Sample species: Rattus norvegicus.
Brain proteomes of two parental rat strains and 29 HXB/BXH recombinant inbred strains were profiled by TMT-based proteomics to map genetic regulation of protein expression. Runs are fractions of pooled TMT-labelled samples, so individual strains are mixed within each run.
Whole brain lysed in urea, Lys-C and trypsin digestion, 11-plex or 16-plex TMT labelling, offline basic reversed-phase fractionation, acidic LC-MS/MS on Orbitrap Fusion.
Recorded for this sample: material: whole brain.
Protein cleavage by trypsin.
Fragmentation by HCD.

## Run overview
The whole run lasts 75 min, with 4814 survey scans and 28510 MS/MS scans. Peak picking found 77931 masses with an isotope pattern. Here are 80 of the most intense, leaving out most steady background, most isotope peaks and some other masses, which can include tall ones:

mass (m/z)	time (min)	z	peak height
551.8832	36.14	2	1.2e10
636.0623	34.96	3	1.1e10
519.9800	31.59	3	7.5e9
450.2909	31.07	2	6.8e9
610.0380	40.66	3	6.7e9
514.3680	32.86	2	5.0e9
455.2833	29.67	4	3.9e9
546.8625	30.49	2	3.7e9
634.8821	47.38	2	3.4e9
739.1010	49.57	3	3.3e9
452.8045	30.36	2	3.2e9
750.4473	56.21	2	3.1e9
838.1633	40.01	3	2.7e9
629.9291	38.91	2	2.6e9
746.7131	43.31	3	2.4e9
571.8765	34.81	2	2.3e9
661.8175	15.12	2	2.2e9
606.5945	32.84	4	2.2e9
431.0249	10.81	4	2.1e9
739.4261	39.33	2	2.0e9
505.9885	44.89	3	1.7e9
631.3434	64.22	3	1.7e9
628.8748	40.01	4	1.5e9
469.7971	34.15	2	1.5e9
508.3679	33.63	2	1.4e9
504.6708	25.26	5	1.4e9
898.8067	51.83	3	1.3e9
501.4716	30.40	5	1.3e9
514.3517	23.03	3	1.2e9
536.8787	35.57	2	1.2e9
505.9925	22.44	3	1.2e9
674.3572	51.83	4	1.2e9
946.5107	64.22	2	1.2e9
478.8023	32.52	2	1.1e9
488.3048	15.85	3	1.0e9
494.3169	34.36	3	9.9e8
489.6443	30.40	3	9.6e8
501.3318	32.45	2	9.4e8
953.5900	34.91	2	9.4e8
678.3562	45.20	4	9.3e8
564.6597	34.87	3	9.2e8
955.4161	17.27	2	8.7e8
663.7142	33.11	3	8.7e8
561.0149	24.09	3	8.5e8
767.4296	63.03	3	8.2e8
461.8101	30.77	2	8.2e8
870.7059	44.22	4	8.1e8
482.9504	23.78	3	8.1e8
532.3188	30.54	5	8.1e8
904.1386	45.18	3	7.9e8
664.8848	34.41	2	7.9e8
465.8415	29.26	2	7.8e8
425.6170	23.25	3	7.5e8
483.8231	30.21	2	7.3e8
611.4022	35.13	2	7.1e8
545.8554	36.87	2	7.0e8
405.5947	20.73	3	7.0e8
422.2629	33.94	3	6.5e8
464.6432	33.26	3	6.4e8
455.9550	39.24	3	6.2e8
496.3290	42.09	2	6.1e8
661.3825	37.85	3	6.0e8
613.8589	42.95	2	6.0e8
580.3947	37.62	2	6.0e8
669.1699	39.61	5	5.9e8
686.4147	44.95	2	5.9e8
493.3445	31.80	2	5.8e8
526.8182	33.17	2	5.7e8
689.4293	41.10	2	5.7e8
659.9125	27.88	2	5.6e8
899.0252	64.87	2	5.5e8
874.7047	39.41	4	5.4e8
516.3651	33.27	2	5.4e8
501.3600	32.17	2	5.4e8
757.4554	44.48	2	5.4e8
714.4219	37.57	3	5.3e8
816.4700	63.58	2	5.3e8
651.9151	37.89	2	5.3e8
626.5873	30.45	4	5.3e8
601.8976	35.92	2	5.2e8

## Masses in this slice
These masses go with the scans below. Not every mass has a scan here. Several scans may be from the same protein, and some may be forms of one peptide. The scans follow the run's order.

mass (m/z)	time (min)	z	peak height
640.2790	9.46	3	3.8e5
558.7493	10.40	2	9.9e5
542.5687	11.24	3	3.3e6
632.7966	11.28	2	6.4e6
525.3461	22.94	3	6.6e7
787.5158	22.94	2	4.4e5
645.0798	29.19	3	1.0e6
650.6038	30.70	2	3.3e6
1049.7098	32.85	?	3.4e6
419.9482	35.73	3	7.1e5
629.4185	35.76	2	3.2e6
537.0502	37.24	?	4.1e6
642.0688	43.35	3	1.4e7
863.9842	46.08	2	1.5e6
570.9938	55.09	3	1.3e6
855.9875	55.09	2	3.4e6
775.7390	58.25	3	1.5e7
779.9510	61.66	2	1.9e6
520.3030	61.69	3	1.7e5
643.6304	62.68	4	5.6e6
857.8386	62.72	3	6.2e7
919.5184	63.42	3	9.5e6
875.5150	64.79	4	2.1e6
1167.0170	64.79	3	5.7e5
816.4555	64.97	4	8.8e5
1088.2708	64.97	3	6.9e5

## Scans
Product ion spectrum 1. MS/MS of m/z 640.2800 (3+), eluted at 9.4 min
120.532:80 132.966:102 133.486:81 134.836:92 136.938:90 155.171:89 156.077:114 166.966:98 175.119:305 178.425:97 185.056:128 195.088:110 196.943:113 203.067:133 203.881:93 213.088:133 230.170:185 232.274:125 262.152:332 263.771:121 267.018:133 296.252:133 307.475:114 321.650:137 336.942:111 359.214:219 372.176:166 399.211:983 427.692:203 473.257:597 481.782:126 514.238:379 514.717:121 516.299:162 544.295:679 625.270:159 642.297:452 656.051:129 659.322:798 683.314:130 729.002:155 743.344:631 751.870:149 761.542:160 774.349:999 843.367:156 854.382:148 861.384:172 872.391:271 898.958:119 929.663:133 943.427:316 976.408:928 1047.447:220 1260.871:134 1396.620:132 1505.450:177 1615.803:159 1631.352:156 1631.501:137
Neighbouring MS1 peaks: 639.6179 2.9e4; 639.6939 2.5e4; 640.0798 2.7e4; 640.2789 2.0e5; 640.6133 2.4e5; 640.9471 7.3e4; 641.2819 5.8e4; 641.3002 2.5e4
Matches:
  [TMT6plex]-ENADDSDAETQDHSR (confidence 99%)
From: Oxysterol-binding protein (Osbpl5, A0A8I5ZYG1)
Assigned peaks: 175.119 is y1; 185.056 is DS-H2O internal; 203.067 is DS internal; 230.170 is whole tag; 262.152 is y2; 321.650 is y5++; 359.214 is b1; 372.176 is y6++; 399.211 is y3; 427.692 is y7-H2O++; 473.257 is b2; 514.238 is y4; 516.299 is a3; 544.295 is b3; 625.270 is y5-NH3; 642.297 is y5; 659.322 is b4; 743.344 is y6; 774.349 is b5; 843.367 is b6-H2O; 854.382 is y7-H2O; 861.384 is b6; 872.391 is y7; 943.427 is y8; 976.408 is b7; 1047.447 is b8

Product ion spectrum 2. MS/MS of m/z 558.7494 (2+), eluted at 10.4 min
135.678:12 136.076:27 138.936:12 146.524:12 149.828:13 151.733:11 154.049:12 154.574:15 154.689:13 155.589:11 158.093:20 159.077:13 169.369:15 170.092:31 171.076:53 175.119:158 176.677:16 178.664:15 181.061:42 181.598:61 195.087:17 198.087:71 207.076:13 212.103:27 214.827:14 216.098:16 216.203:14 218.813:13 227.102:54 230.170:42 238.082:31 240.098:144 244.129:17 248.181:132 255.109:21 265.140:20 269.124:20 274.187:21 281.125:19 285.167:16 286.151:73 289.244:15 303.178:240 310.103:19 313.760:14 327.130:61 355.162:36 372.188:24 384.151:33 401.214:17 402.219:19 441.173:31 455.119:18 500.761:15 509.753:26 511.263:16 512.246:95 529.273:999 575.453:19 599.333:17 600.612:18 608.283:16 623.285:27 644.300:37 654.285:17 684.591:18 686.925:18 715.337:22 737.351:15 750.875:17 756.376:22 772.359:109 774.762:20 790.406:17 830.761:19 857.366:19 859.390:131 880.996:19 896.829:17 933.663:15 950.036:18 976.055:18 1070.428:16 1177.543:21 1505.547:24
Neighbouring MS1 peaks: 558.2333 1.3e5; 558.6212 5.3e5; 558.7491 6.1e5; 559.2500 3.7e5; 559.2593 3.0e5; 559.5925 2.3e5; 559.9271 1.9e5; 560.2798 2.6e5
Matches:
  [Acetyl]-SQSGADPEQR (confidence 99%)
From: Galactose-1-phosphate uridylyltransferase (Galt, P43424)
Assigned peaks: 158.093 is y1-NH3; 175.119 is y1; 198.087 is QS-H2O internal; 216.098 is QS internal; 227.102 is PE internal; 240.098 is b2-H2O; 285.167 is y2-H2O; 286.151 is y2-NH3; 303.178 is y2; 327.130 is b3-H2O; 355.162 is PEQ internal; 384.151 is b4-H2O; 511.263 is y4-H2O; 512.246 is y4-NH3; 529.273 is y4; 644.300 is y5; 715.337 is y6; 772.359 is y7; 859.390 is y8

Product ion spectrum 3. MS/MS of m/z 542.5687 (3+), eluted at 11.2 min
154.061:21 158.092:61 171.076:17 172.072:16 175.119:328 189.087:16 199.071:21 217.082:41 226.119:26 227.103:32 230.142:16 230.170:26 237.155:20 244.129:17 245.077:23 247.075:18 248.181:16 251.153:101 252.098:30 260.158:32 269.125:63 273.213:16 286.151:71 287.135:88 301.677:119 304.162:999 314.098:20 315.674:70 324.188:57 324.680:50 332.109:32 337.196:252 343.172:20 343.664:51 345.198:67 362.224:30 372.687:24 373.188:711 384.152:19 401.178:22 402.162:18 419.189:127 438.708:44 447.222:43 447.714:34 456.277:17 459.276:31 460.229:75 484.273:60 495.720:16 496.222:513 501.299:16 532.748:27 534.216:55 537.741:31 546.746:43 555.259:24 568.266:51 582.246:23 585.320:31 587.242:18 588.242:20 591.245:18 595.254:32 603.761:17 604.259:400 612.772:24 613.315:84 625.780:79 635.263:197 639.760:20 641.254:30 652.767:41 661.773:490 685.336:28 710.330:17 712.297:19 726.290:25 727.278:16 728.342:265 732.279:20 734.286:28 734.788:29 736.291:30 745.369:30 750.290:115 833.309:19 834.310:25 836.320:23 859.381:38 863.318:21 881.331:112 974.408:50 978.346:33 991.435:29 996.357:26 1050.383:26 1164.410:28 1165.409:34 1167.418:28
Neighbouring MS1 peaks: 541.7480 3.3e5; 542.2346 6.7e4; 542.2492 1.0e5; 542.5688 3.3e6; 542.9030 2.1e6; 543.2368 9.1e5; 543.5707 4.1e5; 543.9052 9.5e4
Matches:
  [TMT6plex]-DREDMDTDDER (confidence 99%)
From: 60S ribosomal export protein NMD3 (Nmd3, F6PUQ7)
Assigned peaks: 158.092 is y1-NH3; 175.119 is y1; 189.087 is DT-CO internal; 199.071 is DT-H2O internal; 217.082 is DT internal; 230.170 is whole tag; 245.077 is ED internal; 247.075 is DM internal; 251.153 is b2++; 286.151 is y2-H2O; 287.135 is y2-NH3; 304.162 is y2; 314.098 is DTD-H2O internal; 315.674 is b3++; 332.109 is DTD internal; 345.198 is b1; 373.188 is b4++; 401.178 is y3-H2O; 402.162 is y3-NH3; 419.189 is y3; 438.708 is b5++; 484.273 is b2-NH3; 496.222 is b6++; 501.299 is b2; 534.216 is y4; 537.741 is b7-H2O++; 546.746 is b7++; 595.254 is b8-H2O++; 604.259 is b8++; 613.315 is b3-NH3; 635.263 is y5; 641.254 is y10++; 652.767 is b9-H2O++; 661.773 is b9++; 726.290 is b10++; 728.342 is b4-NH3; 732.279 is y6-H2O; 745.369 is b4; 750.290 is y6; 859.381 is b5-NH3; 863.318 is y7-H2O; 881.331 is y7; 974.408 is b6-NH3; 978.346 is y8-H2O; 991.435 is b6; 996.357 is y8

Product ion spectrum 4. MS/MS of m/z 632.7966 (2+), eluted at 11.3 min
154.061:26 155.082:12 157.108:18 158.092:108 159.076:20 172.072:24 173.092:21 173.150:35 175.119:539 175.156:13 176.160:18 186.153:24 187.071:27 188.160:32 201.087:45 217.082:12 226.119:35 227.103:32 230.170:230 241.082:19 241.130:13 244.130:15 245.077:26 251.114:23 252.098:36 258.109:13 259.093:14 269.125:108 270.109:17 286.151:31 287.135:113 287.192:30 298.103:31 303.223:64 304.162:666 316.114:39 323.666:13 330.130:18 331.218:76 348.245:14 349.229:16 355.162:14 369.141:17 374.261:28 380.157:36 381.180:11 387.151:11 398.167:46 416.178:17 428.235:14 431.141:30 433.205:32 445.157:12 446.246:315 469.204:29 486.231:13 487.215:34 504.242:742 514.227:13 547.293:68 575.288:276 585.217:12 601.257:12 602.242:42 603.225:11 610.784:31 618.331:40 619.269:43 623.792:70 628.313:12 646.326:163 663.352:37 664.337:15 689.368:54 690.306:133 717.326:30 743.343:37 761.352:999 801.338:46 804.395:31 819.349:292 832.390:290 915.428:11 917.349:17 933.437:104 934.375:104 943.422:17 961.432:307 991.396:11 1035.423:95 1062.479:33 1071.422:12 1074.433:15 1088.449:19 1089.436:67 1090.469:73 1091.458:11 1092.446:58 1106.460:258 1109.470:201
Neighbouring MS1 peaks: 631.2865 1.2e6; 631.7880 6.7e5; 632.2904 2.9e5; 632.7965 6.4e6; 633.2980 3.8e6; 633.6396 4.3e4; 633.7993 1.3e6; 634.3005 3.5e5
Matches:
  [TMT6plex]-TDEADAEER (confidence 99%)
From: Histone deacetylase 3 (Hdac3, Q6P6W3)
Assigned peaks: 157.108 is y1-H2O; 158.092 is y1-NH3; 159.076 is AD-CO internal; 173.092 is EA-CO internal; 175.119 is y1; 187.071 is AD internal; 201.087 is EA internal; 217.082 is DE-CO internal; 230.170 is whole tag; 241.082 is EE-H2O internal; 245.077 is DE internal; 258.109 is ADA internal; 259.093 is EE internal; 286.151 is y2-H2O; 287.135 is y2-NH3; 298.103 is DEA-H2O internal; 303.223 is a1; 304.162 is y2; 316.114 is DEA internal; 330.130 is AEE internal; 331.218 is b1; 387.151 is EADA internal; 416.178 is y3-NH3; 428.235 is b2-H2O; 431.141 is DEAD internal; 433.205 is y3; 445.157 is DAEE internal; 446.246 is b2; 486.231 is y4-H2O; 487.215 is y4-NH3; 504.242 is y4; 547.293 is a3; 575.288 is b3; 601.257 is y5-H2O; 602.242 is y5-NH3; 618.331 is a4; 619.269 is y5; 623.792 is parent-H2O++; 628.313 is b4-H2O; 646.326 is b4; 690.306 is y6; 743.343 is b5-H2O; 761.352 is b5; 801.338 is y7-H2O; 804.395 is a6; 819.349 is y7; 832.390 is b6; 917.349 is y8-NH3; 933.437 is a7; 934.375 is y8; 943.422 is b7-H2O; 961.432 is b7; 1062.479 is a8; 1090.469 is b8

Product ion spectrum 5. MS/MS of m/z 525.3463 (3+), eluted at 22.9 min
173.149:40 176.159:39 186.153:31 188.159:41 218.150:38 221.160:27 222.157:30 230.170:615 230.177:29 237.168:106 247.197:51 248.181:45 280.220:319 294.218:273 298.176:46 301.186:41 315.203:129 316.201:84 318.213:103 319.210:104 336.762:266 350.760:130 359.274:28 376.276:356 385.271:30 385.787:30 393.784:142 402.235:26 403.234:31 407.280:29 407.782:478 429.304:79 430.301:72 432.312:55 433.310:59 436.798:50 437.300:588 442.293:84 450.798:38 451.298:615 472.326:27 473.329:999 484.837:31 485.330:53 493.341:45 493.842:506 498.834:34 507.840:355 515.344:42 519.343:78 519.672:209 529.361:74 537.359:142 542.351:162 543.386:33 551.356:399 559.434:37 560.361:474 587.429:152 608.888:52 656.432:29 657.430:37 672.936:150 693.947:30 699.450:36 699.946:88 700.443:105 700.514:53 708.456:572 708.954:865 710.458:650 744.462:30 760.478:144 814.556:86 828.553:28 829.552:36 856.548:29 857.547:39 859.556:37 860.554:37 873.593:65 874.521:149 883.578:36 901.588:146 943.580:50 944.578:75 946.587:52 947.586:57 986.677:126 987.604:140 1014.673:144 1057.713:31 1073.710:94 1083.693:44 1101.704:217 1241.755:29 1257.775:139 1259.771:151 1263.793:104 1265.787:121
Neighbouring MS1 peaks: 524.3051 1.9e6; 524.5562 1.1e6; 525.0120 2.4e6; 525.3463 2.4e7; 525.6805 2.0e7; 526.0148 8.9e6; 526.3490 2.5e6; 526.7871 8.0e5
Matches:
  [TMT6plex]-K[TMT6plex]INSLSPK[TMT6plex] (confidence 99%)
From: Leucine-rich glioma-inactivated protein 1 (Lgi1, Q8K4Y5)
Assigned peaks: 230.170 is whole tag; 237.168 is y2++; 294.218 is b1++; 298.176 is LSP internal; 350.760 is b2++; 376.276 is y1; 407.782 is b3++; 442.293 is b4-H2O++; 451.298 is b4++; 473.329 is y2; 498.834 is b5-H2O++; 507.840 is b5++; 519.343 is parent-H2O+++; 519.672 is parent-NH3+++; 542.351 is y3-H2O; 551.356 is b6++; 559.434 is a1; 560.361 is y3; 587.429 is b1; 700.514 is b2; 760.478 is y5; 814.556 is b3; 873.593 is a4; 874.521 is y6; 883.578 is b4-H2O; 901.588 is b4; 986.677 is a5; 987.604 is y7; 1014.673 is b5; 1073.710 is a6; 1083.693 is b6-H2O; 1101.704 is b6

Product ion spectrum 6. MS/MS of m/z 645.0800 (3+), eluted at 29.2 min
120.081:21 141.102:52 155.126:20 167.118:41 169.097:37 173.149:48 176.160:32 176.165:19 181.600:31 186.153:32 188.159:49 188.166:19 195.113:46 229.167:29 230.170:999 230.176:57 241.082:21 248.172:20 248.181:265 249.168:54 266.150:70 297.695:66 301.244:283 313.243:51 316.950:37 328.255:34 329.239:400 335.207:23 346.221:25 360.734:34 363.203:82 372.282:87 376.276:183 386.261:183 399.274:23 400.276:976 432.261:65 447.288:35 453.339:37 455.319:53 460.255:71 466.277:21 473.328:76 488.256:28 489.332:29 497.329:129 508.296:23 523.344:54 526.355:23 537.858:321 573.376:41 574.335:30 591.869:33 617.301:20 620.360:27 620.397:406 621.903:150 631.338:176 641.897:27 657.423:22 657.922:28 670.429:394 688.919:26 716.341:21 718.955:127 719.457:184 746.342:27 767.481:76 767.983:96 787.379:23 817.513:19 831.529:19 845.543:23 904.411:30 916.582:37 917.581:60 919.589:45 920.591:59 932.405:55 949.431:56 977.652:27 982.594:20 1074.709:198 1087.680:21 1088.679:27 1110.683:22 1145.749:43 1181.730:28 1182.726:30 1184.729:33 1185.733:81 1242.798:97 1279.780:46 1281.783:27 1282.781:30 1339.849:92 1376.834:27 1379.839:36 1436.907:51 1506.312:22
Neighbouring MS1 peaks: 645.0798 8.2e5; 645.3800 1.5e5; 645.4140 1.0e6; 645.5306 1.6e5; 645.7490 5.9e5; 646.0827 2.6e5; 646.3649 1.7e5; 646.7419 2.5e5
Matches:
  [TMT6plex]-VAPPPPAPK[TMT6plex]PFK[TMT6plex] (confidence 99%)
From: Arf-GAP with GTPase, ANK repeat and PH domain-containing protein 2 (Agap2, Q8CGU4)
Assigned peaks: 120.081 is Imm-F; 141.102 is AP-CO internal; 167.118 is PP-CO internal; 169.097 is AP internal; 195.113 is PP internal; 230.170 is whole tag; 266.150 is APP internal; 301.244 is a1; 329.239 is b1; 363.203 is APPP internal; 372.282 is a2; 376.276 is y1; 400.276 is b2; 455.319 is PK[TMT6plex] internal; 460.255 is PPPPA internal; 489.332 is y4++; 497.329 is b3; 523.344 is y2; 526.355 is APK[TMT6plex] internal; 537.858 is y5++; 573.376 is y6++; 620.397 is y3; 621.903 is y7++; 657.423 is b9++; 657.922 is b9++ M+1; 670.429 is y8++; 718.955 is y9++; 719.457 is y9++ M+1; 767.481 is y10++; 767.983 is y10++ M+1; 817.513 is PPPAPK[TMT6plex] internal; 977.652 is y4; 1074.709 is y5; 1145.749 is y6; 1242.798 is y7; 1339.849 is y8; 1436.907 is y9

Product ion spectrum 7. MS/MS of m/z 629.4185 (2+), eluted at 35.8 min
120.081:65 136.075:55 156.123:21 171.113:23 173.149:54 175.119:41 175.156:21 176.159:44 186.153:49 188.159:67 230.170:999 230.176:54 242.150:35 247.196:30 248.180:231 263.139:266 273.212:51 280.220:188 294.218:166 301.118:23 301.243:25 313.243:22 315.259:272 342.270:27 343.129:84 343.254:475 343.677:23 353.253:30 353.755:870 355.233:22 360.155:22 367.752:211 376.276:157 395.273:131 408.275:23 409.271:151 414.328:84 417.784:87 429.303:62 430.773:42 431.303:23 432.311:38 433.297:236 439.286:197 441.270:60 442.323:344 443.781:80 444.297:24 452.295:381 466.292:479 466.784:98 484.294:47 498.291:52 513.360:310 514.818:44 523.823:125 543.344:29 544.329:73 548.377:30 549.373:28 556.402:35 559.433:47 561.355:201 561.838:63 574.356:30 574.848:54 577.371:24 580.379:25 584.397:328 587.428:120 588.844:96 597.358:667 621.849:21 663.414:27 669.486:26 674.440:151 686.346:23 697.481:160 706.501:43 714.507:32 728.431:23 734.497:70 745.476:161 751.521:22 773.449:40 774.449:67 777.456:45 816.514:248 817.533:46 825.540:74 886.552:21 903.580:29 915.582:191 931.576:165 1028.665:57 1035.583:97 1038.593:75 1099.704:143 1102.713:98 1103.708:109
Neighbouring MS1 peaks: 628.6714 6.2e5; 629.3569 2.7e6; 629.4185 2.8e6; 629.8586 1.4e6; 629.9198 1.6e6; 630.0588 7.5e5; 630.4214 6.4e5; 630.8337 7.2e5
Matches:
  [TMT6plex]-LVAALQGK[TMT6plex] (confidence 99%)
From: E3 ubiquitin-protein ligase HERC2 (Herc2, A0A0G2JUC9)
Assigned peaks: 230.170 is whole tag; 242.150 is VAA internal; 315.259 is a1; 343.254 is b1; 355.233 is VAAL internal; 376.276 is y1; 414.328 is a2; 433.297 is y2; 442.323 is b2; 513.360 is b3; 543.344 is y3-H2O; 544.329 is y3-NH3; 556.402 is a4; 561.355 is y3; 584.397 is b4; 669.486 is a5; 674.440 is y4; 697.481 is b5; 745.476 is y5; 816.514 is y6; 825.540 is b6; 915.582 is y7

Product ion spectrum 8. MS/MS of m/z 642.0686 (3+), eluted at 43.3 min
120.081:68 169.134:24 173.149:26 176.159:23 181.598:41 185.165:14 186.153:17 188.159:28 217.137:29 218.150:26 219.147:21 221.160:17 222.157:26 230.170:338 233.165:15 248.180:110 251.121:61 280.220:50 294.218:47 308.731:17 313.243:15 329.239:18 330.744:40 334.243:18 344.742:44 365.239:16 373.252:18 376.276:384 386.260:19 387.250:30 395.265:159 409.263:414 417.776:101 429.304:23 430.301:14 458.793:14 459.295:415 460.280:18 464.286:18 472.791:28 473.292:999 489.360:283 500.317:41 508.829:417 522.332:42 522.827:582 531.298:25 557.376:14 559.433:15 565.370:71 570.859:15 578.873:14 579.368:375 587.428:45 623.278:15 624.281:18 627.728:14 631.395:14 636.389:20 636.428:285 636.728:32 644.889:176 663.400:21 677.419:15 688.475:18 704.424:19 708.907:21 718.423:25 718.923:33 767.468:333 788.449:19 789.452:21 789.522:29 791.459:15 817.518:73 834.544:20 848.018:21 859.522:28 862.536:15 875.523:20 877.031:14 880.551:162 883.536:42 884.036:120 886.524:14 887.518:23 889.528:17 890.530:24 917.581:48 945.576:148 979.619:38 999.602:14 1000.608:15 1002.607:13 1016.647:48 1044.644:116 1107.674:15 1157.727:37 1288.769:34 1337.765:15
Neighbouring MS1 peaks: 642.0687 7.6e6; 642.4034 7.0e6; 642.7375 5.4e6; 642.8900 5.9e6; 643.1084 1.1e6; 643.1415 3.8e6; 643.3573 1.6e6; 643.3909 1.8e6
Matches:
  [TMT6plex]-K[TMT6plex]TEQVIMFLK[TMT6plex] (confidence 99%)
From: Protein phosphatase 6, regulatory subunit 2 (Ppp6r2, A0A0G2JV49)
Assigned peaks: 120.081 is Imm-F; 230.170 is whole tag; 294.218 is b1++; 344.742 is b2++; 376.276 is y1; 409.263 is b3++; 464.286 is b4-H2O++; 473.292 is b4++; 489.360 is y2; 522.827 is b5++; 559.433 is a1; 570.859 is b6-NH3++; 579.368 is b6++; 587.428 is b1; 636.389 is parent-NH3+++; 636.428 is y3; 636.728 is parent-NH3+++ M+1; 644.889 is b7++; 688.475 is b2; 718.423 is b8++; 718.923 is b8++ M+1; 767.468 is y4; 789.522 is a3; 817.518 is b3; 880.551 is y5; 917.581 is a4; 945.576 is b4; 979.619 is y6; 1016.647 is a5; 1044.644 is b5; 1107.674 is y7; 1157.727 is b6; 1288.769 is b7; 1337.765 is y9

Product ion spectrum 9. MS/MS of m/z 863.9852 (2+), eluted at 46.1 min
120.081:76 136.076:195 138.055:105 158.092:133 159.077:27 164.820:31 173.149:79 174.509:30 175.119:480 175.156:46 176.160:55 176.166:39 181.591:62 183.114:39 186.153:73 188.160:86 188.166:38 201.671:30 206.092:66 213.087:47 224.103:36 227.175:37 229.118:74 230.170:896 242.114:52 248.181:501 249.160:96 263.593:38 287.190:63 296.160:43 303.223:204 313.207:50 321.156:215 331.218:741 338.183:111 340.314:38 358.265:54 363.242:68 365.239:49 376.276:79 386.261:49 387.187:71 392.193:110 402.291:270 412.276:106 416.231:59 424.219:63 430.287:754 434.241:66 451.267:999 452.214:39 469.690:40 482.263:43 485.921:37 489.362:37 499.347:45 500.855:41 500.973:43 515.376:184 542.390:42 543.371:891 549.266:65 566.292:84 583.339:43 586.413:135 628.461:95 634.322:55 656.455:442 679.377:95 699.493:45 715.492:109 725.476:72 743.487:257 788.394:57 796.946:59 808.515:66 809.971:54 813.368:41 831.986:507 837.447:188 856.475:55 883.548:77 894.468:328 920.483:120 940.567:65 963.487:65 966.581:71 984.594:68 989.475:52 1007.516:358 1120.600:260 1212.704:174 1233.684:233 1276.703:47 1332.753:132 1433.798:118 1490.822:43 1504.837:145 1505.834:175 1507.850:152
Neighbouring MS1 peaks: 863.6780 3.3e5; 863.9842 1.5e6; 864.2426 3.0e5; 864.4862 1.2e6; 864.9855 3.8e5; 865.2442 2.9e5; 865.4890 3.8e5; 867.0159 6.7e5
Matches:
  [TMT6plex]-TVLLSM[Oxidation]GTIDLYR (confidence 99%)
From: Syntaxin binding protein 5L (Stxbp5l, D3ZU84)
Assigned peaks: 136.076 is Imm-Y; 158.092 is y1-NH3; 159.077 is GT internal; 175.119 is y1; 227.175 is LL internal; 229.118 is ID internal; 230.170 is whole tag; 303.223 is a1; 321.156 is y2-NH3; 331.218 is b1; 338.183 is y2; 387.187 is GTID internal; 402.291 is a2; 412.276 is b2-H2O; 430.287 is b2; 434.241 is y3-NH3; 451.267 is y3; 515.376 is a3; 543.371 is b3; 549.266 is y4-NH3; 566.292 is y4; 628.461 is a4; 656.455 is b4; 679.377 is y5; 715.492 is a5; 725.476 is b5-H2O; 743.487 is b5; 831.986 is parent-CH4SO++; 837.447 is y7; 883.548 is b7-CH4SO; 920.483 is y8-CH4SO; 984.594 is b8-CH4SO; 1007.516 is y9-CH4SO; 1120.600 is y10-CH4SO; 1212.704 is b10-CH4SO; 1233.684 is y11-CH4SO; 1276.703 is b10; 1332.753 is y12-CH4SO

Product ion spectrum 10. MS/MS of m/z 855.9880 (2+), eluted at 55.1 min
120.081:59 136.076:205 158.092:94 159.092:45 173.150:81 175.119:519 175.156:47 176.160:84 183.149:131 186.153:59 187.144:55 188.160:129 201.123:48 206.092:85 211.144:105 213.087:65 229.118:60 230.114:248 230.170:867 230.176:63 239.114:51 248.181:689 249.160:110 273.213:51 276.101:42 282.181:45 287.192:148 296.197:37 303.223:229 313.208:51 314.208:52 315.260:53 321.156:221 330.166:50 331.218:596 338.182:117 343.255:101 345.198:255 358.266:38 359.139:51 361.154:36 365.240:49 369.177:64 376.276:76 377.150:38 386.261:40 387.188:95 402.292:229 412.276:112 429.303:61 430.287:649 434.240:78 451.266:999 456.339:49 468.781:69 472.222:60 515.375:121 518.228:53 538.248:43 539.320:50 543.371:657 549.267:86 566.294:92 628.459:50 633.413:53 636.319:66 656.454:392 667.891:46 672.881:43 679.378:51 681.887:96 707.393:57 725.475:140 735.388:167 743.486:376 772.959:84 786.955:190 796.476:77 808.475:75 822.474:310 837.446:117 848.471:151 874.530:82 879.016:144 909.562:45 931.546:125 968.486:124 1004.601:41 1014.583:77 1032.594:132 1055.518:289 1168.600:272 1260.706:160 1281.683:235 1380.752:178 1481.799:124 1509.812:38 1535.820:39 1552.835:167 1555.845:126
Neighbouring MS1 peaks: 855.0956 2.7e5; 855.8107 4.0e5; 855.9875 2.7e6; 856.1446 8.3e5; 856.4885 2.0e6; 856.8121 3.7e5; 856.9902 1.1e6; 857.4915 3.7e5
Against scan 9, the neutral mass is about 15.99 Da lighter. Recurring here: that scan's b4, b5, y1, y2, y3, y4, y5 and y7. Shifted by that mass: that scan's b10 to 1260.706.
Matches:
  [TMT6plex]-TVLLSMGTIDLYR (confidence 99%)
From: Syntaxin binding protein 5L (Stxbp5l, D3ZU84)
Assigned peaks: 136.076 is Imm-Y; 158.092 is y1-NH3; 175.119 is y1; 201.123 is LS internal; 229.118 is ID internal; 230.170 is whole tag; 276.101 is SMG internal; 296.197 is LLS-H2O internal; 303.223 is a1; 314.208 is LLS internal; 321.156 is y2-NH3; 330.166 is TID internal; 331.218 is b1; 338.182 is y2; 377.150 is SMGT internal; 387.188 is GTID internal; 402.292 is a2; 412.276 is b2-H2O; 430.287 is b2; 434.240 is y3-NH3; 451.266 is y3; 515.375 is a3; 543.371 is b3; 549.267 is y4-NH3; 566.294 is y4; 628.459 is a4; 656.454 is b4; 679.378 is y5; 725.475 is b5-H2O; 743.486 is b5; 837.446 is y7; 874.530 is b6; 931.546 is b7; 968.486 is y8; 1004.601 is a8; 1014.583 is b8-H2O; 1032.594 is b8; 1055.518 is y9; 1168.600 is y10; 1260.706 is b10; 1281.683 is y11; 1380.752 is y12

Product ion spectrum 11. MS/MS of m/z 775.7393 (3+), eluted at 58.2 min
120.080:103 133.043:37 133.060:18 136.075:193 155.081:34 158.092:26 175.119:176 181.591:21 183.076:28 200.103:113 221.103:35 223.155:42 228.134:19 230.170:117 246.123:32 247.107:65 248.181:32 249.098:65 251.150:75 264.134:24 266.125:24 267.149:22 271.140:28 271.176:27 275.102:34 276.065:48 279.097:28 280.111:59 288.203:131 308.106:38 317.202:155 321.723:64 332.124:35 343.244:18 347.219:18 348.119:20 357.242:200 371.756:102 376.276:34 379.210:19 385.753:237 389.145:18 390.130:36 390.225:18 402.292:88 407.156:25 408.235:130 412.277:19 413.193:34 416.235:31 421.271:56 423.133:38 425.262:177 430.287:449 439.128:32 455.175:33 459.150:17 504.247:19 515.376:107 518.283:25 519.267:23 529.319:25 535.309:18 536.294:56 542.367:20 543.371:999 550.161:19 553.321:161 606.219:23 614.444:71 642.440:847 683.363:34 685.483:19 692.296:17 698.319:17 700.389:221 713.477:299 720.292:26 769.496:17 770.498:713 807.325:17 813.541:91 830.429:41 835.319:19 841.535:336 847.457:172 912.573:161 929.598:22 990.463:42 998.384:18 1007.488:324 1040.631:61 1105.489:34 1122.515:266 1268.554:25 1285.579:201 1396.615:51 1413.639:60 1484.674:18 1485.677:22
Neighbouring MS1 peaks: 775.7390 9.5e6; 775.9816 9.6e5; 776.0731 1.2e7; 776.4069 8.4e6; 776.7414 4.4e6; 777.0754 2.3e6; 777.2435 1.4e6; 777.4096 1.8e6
Matches:
  [TMT6plex]-SLLVAGAAQYDC[Carbamidomethyl]FFQHLR (confidence 99%)
From: CLIP-associating protein 2 (Clasp2, Q99JD4)
Assigned peaks: 120.080 is Imm-F; 133.043 is Imm-C(cam); 136.075 is Imm-Y; 158.092 is y1-NH3; 175.119 is y1; 200.103 is AQ internal; 223.155 is HL-CO internal; 228.134 is VAG internal; 230.170 is whole tag; 251.150 is HL internal; 266.125 is QH internal; 271.140 is AAQ internal; 271.176 is y2-NH3; 276.065 is DC[Carbamidomethyl] internal; 279.097 is YD internal; 280.111 is C[Carbamidomethyl]F-CO internal; 288.203 is y2; 308.106 is C[Carbamidomethyl]F internal; 317.202 is b1; 379.210 is QHL internal; 402.292 is a2; 407.156 is QYD internal; 408.235 is y3-NH3; 412.277 is b2-H2O; 413.193 is FQH internal; 423.133 is DC[Carbamidomethyl]F internal; 425.262 is y3; 430.287 is b2; 439.128 is YDC[Carbamidomethyl] internal; 455.175 is C[Carbamidomethyl]FF internal; 504.247 is y7++; 515.376 is a3; 535.309 is y4-H2O; 536.294 is y4-NH3; 543.371 is b3; 553.321 is y4; 614.444 is a4; 642.440 is b4; 683.363 is y5-NH3; 685.483 is a5; 698.319 is y10-H2O++; 700.389 is y5; 713.477 is b5; 770.498 is b6; 813.541 is a7; 830.429 is y6-NH3; 841.535 is b7; 847.457 is y6; 912.573 is b8; 990.463 is y7-NH3; 1007.488 is y7; 1040.631 is b9; 1105.489 is y8-NH3; 1122.515 is y8; 1268.554 is y9-NH3; 1285.579 is y9; 1396.615 is y10-NH3; 1413.639 is y10; 1484.674 is y11; 1485.677 is y11 M+1

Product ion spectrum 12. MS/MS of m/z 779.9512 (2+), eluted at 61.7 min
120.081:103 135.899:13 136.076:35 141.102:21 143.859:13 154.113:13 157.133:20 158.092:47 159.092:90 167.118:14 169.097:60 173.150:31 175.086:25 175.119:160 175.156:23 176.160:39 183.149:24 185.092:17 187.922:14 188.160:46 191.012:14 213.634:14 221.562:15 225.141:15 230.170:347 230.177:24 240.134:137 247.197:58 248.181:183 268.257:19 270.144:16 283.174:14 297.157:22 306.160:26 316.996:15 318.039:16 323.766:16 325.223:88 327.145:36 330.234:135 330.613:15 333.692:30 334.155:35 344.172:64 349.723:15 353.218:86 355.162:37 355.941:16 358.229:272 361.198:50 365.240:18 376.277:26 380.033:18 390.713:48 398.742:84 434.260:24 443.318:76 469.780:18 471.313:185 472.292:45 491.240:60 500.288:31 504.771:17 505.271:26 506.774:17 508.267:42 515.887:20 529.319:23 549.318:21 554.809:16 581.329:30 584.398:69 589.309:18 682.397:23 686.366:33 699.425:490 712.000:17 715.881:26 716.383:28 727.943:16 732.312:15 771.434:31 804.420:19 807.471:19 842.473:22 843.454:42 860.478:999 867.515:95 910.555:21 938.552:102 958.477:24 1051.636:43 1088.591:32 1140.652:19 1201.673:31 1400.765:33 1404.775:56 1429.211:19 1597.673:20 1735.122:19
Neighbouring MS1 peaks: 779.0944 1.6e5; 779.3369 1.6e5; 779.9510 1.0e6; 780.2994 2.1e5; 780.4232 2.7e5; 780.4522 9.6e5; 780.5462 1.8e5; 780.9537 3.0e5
Matches:
  [TMT6plex]-QLLDPAAIFWR (confidence 99%)
From: Olfactory marker protein (Omp, P08523)
Assigned peaks: 120.081 is Imm-F; 141.102 is PA-CO internal; 158.092 is y1-NH3; 159.092 is Imm-W; 169.097 is PA internal; 175.119 is y1; 230.170 is whole tag; 240.134 is PAA internal; 306.160 is FW-CO internal; 330.234 is a1; 334.155 is FW internal; 344.172 is y2-NH3; 353.218 is PAAI internal; 355.162 is DPAA internal; 358.229 is b1; 361.198 is y2; 443.318 is a2; 471.313 is b2; 491.240 is y3-NH3; 500.288 is PAAIF internal; 508.267 is y3; 584.398 is b3; 682.397 is b4-NH3; 686.366 is PAAIFW internal; 699.425 is b4; 771.434 is parent-NH3++; 843.454 is y7-NH3; 860.478 is y7; 867.515 is b6; 910.555 is a7; 938.552 is b7; 958.477 is y8-NH3; 1051.636 is b8; 1088.591 is y9; 1201.673 is y10

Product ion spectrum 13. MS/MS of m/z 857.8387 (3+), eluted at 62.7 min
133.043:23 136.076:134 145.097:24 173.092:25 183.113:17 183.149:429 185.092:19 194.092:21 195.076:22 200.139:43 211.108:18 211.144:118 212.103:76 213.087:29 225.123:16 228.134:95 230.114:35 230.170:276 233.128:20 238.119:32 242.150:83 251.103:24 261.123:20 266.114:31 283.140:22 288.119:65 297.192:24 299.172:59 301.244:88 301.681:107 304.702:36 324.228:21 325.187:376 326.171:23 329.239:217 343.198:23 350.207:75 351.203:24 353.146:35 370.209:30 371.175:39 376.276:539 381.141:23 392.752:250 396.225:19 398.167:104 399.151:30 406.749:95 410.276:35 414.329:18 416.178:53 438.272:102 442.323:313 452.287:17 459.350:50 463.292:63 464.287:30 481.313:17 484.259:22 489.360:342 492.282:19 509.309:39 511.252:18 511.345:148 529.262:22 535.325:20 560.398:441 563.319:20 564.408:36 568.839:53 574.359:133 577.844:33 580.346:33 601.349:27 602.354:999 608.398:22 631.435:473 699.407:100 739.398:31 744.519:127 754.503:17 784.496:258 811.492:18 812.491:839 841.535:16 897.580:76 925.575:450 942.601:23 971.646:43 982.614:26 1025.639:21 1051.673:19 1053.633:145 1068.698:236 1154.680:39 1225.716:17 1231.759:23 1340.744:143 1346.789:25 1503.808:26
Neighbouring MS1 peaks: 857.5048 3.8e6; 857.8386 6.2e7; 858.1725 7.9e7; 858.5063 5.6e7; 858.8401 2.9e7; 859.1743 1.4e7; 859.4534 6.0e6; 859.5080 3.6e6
Matches:
  [TMT6plex]-VLC[Carbamidomethyl]PIIQTADYPINLAAIK[TMT6plex] (confidence 99%)
From: CLIP-associating protein 2 (Clasp2, Q99JD4)
Assigned peaks: 133.043 is Imm-C(cam); 136.076 is Imm-Y; 145.097 is TA-CO internal; 173.092 is TA internal; 183.149 is PI-CO internal; 200.139 is IN-CO internal; 211.144 is PI internal; 212.103 is QT-H2O internal; 228.134 is IN internal; 230.114 is QT internal; 230.170 is whole tag; 233.128 is YP-CO internal; 242.150 is IQ internal; 261.123 is YP internal; 288.119 is TAD internal; 299.172 is NLA internal; 301.244 is a1; 324.228 is PII internal; 325.187 is PIN internal; 329.239 is b1; 343.198 is IQT internal; 370.209 is NLAA internal; 371.175 is LC[Carbamidomethyl]P internal; 376.276 is y1; 414.329 is a2; 416.178 is QTAD internal; 438.272 is PINL internal; 442.323 is b2; 452.287 is PIIQ internal; 484.259 is LC[Carbamidomethyl]PI internal; 489.360 is y2; 509.309 is PINLA internal; 560.398 is y3; 574.359 is a3; 580.346 is PINLAA internal; 602.354 is b3; 631.435 is y4; 699.407 is b4; 744.519 is y5; 784.496 is a5; 812.491 is b5; 841.535 is y6-NH3; 897.580 is a6; 925.575 is b6; 971.646 is y7; 1025.639 is a7; 1051.673 is y8-NH3; 1053.633 is b7; 1068.698 is y8; 1154.680 is b8; 1225.716 is b9; 1231.759 is y9; 1340.744 is b10; 1346.789 is y10; 1503.808 is b11

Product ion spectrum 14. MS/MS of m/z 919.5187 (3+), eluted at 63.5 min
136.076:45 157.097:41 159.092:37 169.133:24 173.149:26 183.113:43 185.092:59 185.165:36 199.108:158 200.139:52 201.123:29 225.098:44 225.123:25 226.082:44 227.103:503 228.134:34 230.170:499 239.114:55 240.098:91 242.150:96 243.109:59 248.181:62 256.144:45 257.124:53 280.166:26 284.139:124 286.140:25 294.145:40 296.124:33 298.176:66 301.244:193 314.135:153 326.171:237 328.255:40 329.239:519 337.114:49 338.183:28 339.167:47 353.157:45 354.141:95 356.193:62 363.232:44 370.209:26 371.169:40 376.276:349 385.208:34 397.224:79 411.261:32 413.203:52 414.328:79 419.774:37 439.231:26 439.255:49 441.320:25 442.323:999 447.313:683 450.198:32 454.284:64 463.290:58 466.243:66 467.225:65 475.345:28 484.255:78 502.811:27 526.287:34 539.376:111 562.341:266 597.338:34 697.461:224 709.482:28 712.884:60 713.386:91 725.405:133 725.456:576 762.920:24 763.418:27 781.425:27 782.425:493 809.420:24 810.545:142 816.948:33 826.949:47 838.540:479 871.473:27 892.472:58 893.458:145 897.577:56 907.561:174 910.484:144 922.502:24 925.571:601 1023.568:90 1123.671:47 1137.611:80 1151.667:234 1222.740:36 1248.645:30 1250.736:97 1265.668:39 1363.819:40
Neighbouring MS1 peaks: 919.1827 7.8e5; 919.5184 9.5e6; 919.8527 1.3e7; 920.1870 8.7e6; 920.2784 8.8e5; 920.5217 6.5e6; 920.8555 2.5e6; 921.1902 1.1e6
Matches:
  [TMT6plex]-VLPWLSPEVLQQNLQGYDAK[TMT6plex] (confidence 99%)
From: STE20-related kinase adapter protein alpha (Strada, Q7TNZ6)
Assigned peaks: 136.076 is Imm-Y; 157.097 is SP-CO internal; 159.092 is Imm-W; 183.113 is LS-H2O internal; 185.092 is SP internal; 199.108 is PE-CO internal; 200.139 is NL-CO internal; 201.123 is LS internal; 227.103 is PE internal; 228.134 is NL internal; 230.170 is whole tag; 242.150 is LQ internal; 243.109 is QN internal; 256.144 is PW-CO internal; 257.124 is QQ internal; 280.166 is LSP-H2O internal; 284.139 is PW internal; 296.124 is SPE-H2O internal; 298.176 is LSP internal; 301.244 is a1; 314.135 is SPE internal; 326.171 is PEV internal; 329.239 is b1; 356.193 is QNL internal; 370.209 is LQQ internal; 371.169 is QQN internal; 376.276 is y1; 397.224 is LPW internal; 413.203 is SPEV internal; 414.328 is a2; 439.255 is PEVL internal; 442.323 is b2; 447.313 is y2; 484.255 is PWLS internal; 539.376 is b3; 562.341 is y3; 697.461 is a4; 725.405 is y4; 725.456 is b4; 782.425 is y5; 810.545 is a5; 838.540 is b5; 892.472 is y6-H2O; 893.458 is y6-NH3; 897.577 is a6; 907.561 is b6-H2O; 910.484 is y6; 925.571 is b6; 1023.568 is y7; 1123.671 is a8; 1137.611 is y8; 1151.667 is b8; 1222.740 is a9; 1248.645 is y9-NH3; 1250.736 is b9; 1265.668 is y9; 1363.819 is b10

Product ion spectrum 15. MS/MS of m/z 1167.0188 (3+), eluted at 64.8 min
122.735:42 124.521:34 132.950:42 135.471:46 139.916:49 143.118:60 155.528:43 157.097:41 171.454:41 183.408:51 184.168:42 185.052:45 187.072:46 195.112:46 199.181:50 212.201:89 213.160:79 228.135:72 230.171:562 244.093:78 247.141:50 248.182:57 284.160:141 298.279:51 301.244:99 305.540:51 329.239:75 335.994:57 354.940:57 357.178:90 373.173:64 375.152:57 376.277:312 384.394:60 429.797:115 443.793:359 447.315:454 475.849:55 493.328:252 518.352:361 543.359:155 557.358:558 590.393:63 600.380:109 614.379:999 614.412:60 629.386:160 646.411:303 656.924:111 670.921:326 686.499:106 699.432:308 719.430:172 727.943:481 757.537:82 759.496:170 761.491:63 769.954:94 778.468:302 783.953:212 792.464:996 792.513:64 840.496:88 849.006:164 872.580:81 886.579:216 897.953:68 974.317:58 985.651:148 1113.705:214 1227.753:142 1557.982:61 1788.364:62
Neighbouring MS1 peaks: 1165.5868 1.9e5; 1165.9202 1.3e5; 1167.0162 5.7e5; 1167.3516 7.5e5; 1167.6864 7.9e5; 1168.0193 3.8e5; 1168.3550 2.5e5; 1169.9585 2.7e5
Matches:
  [TMT6plex]-VK[TMT6plex]AEVQNLGGELIVSGLDSATSLIQAAK[TMT6plex] (confidence 99%)
From: Catenin alpha-2 (Ctnna2, A0ABK0LEF9)
Assigned peaks: 187.072 is GE internal; 213.160 is IV internal; 228.135 is VQ internal; 230.171 is whole tag; 244.093 is GGE internal; 301.244 is a1; 329.239 is b1; 357.178 is EVQ internal; 373.173 is SGLD internal; 375.152 is DSAT internal; 376.277 is y1; 443.793 is b4++; 447.315 is y2; 493.328 is b5++; 518.352 is y3; 557.358 is b6++; 614.379 is b7++; 629.386 is y4-NH3; 646.411 is y4; 670.921 is b8++; 686.499 is b2; 699.432 is b9++; 719.430 is b10-NH3++; 727.943 is b10++; 757.537 is b3; 759.496 is y5; 783.953 is b11-NH3++; 792.464 is b11++; 840.496 is b12-NH3++; 849.006 is b12++; 872.580 is y6; 886.579 is b4; 985.651 is b5; 1113.705 is b6; 1227.753 is b7

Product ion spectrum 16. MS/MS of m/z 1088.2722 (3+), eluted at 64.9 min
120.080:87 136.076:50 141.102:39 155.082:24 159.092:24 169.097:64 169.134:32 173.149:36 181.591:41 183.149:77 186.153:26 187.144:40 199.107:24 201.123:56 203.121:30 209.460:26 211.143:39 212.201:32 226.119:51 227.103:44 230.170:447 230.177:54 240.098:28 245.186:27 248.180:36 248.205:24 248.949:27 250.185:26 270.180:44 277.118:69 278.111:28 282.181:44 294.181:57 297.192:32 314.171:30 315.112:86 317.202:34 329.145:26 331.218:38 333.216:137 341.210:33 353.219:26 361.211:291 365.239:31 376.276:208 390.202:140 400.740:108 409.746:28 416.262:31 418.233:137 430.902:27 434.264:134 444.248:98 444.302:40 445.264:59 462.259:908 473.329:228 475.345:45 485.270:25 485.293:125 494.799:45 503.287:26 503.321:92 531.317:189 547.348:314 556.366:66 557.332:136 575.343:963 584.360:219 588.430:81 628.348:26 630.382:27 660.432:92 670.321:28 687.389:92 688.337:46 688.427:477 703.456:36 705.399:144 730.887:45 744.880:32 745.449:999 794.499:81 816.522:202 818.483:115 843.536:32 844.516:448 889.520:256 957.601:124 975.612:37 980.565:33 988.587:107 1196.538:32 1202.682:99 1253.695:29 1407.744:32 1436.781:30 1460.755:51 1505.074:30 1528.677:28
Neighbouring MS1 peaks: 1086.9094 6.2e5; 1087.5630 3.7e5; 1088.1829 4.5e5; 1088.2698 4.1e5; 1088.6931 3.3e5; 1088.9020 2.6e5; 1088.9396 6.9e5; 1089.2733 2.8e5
Matches:
  [TMT6plex]-TISSSLAVVDLIDAIQPGC[Carbamidomethyl]INYDLVK[TMT6plex] (confidence 90%)
From: Plastin-3 (Pls3, Q63598)
Assigned peaks: 136.076 is Imm-Y; 230.170 is whole tag; 331.218 is b1; 376.276 is y1; 444.302 is b2; 475.345 is y2; 588.430 is y3; 687.389 is b5-H2O; 703.456 is y4; 705.399 is b5; 818.483 is b6; 889.520 is b7; 980.565 is y6; 988.587 is b8; 1202.682 is b10; 1407.744 is y10

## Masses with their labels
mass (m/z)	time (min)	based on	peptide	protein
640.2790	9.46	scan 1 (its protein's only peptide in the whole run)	[TMT6plex]-ENADDSDAETQDHSR	Osbpl5 (rests on one peptide)
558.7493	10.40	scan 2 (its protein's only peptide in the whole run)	[Acetyl]-SQSGADPEQR	Galt (rests on one peptide)
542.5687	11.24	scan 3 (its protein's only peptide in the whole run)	[TMT6plex]-DREDMDTDDER	Nmd3 (rests on one peptide)
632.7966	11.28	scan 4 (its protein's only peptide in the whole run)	[TMT6plex]-TDEADAEER	Hdac3 (rests on one peptide)
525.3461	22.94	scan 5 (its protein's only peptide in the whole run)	[TMT6plex]-K[TMT6plex]INSLSPK[TMT6plex]	Lgi1 (rests on one peptide)
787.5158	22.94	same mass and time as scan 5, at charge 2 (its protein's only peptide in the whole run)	[TMT6plex]-K[TMT6plex]INSLSPK[TMT6plex]	Lgi1 (rests on one peptide)
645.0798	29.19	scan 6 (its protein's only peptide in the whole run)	[TMT6plex]-VAPPPPAPK[TMT6plex]PFK[TMT6plex]	Agap2 (rests on one peptide)
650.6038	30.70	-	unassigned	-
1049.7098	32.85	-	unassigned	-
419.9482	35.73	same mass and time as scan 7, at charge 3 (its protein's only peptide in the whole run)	[TMT6plex]-LVAALQGK[TMT6plex]	Herc2 (rests on one peptide)
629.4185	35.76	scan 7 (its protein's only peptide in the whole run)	[TMT6plex]-LVAALQGK[TMT6plex]	Herc2 (rests on one peptide)
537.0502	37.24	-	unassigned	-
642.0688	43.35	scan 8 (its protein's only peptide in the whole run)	[TMT6plex]-K[TMT6plex]TEQVIMFLK[TMT6plex]	Ppp6r2 (rests on one peptide)
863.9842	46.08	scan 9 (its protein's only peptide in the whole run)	[TMT6plex]-TVLLSM[Oxidation]GTIDLYR	Stxbp5l (rests on one peptide)
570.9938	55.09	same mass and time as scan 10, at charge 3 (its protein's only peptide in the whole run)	[TMT6plex]-TVLLSMGTIDLYR	Stxbp5l (rests on one peptide)
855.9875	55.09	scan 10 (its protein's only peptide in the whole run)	[TMT6plex]-TVLLSMGTIDLYR	Stxbp5l (rests on one peptide)
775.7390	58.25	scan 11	[TMT6plex]-SLLVAGAAQYDC[Carbamidomethyl]FFQHLR	Clasp2
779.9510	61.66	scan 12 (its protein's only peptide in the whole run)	[TMT6plex]-QLLDPAAIFWR	Omp (rests on one peptide)
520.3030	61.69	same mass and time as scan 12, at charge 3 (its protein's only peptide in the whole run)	[TMT6plex]-QLLDPAAIFWR	Omp (rests on one peptide)
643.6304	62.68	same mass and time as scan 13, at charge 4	[TMT6plex]-VLC[Carbamidomethyl]PIIQTADYPINLAAIK[TMT6plex]	Clasp2
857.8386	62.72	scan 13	[TMT6plex]-VLC[Carbamidomethyl]PIIQTADYPINLAAIK[TMT6plex]	Clasp2
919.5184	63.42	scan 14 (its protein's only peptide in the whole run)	[TMT6plex]-VLPWLSPEVLQQNLQGYDAK[TMT6plex]	Strada (rests on one peptide)
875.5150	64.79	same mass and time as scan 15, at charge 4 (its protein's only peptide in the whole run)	[TMT6plex]-VK[TMT6plex]AEVQNLGGELIVSGLDSATSLIQAAK[TMT6plex]	Ctnna2 (rests on one peptide)
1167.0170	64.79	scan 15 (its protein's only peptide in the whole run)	[TMT6plex]-VK[TMT6plex]AEVQNLGGELIVSGLDSATSLIQAAK[TMT6plex]	Ctnna2 (rests on one peptide)
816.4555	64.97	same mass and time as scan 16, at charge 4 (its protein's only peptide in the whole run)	[TMT6plex]-TISSSLAVVDLIDAIQPGC[Carbamidomethyl]INYDLVK[TMT6plex]	Pls3 (rests on one peptide)
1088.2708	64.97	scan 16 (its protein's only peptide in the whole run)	[TMT6plex]-TISSSLAVVDLIDAIQPGC[Carbamidomethyl]INYDLVK[TMT6plex]	Pls3 (rests on one peptide)

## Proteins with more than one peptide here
- Scans 11 and 13: 2 peptides of CLIP-associating protein 2 (Clasp2, Q99JD4). These scans cover residues 124-141 and 1174-1192 of its 1286 residues.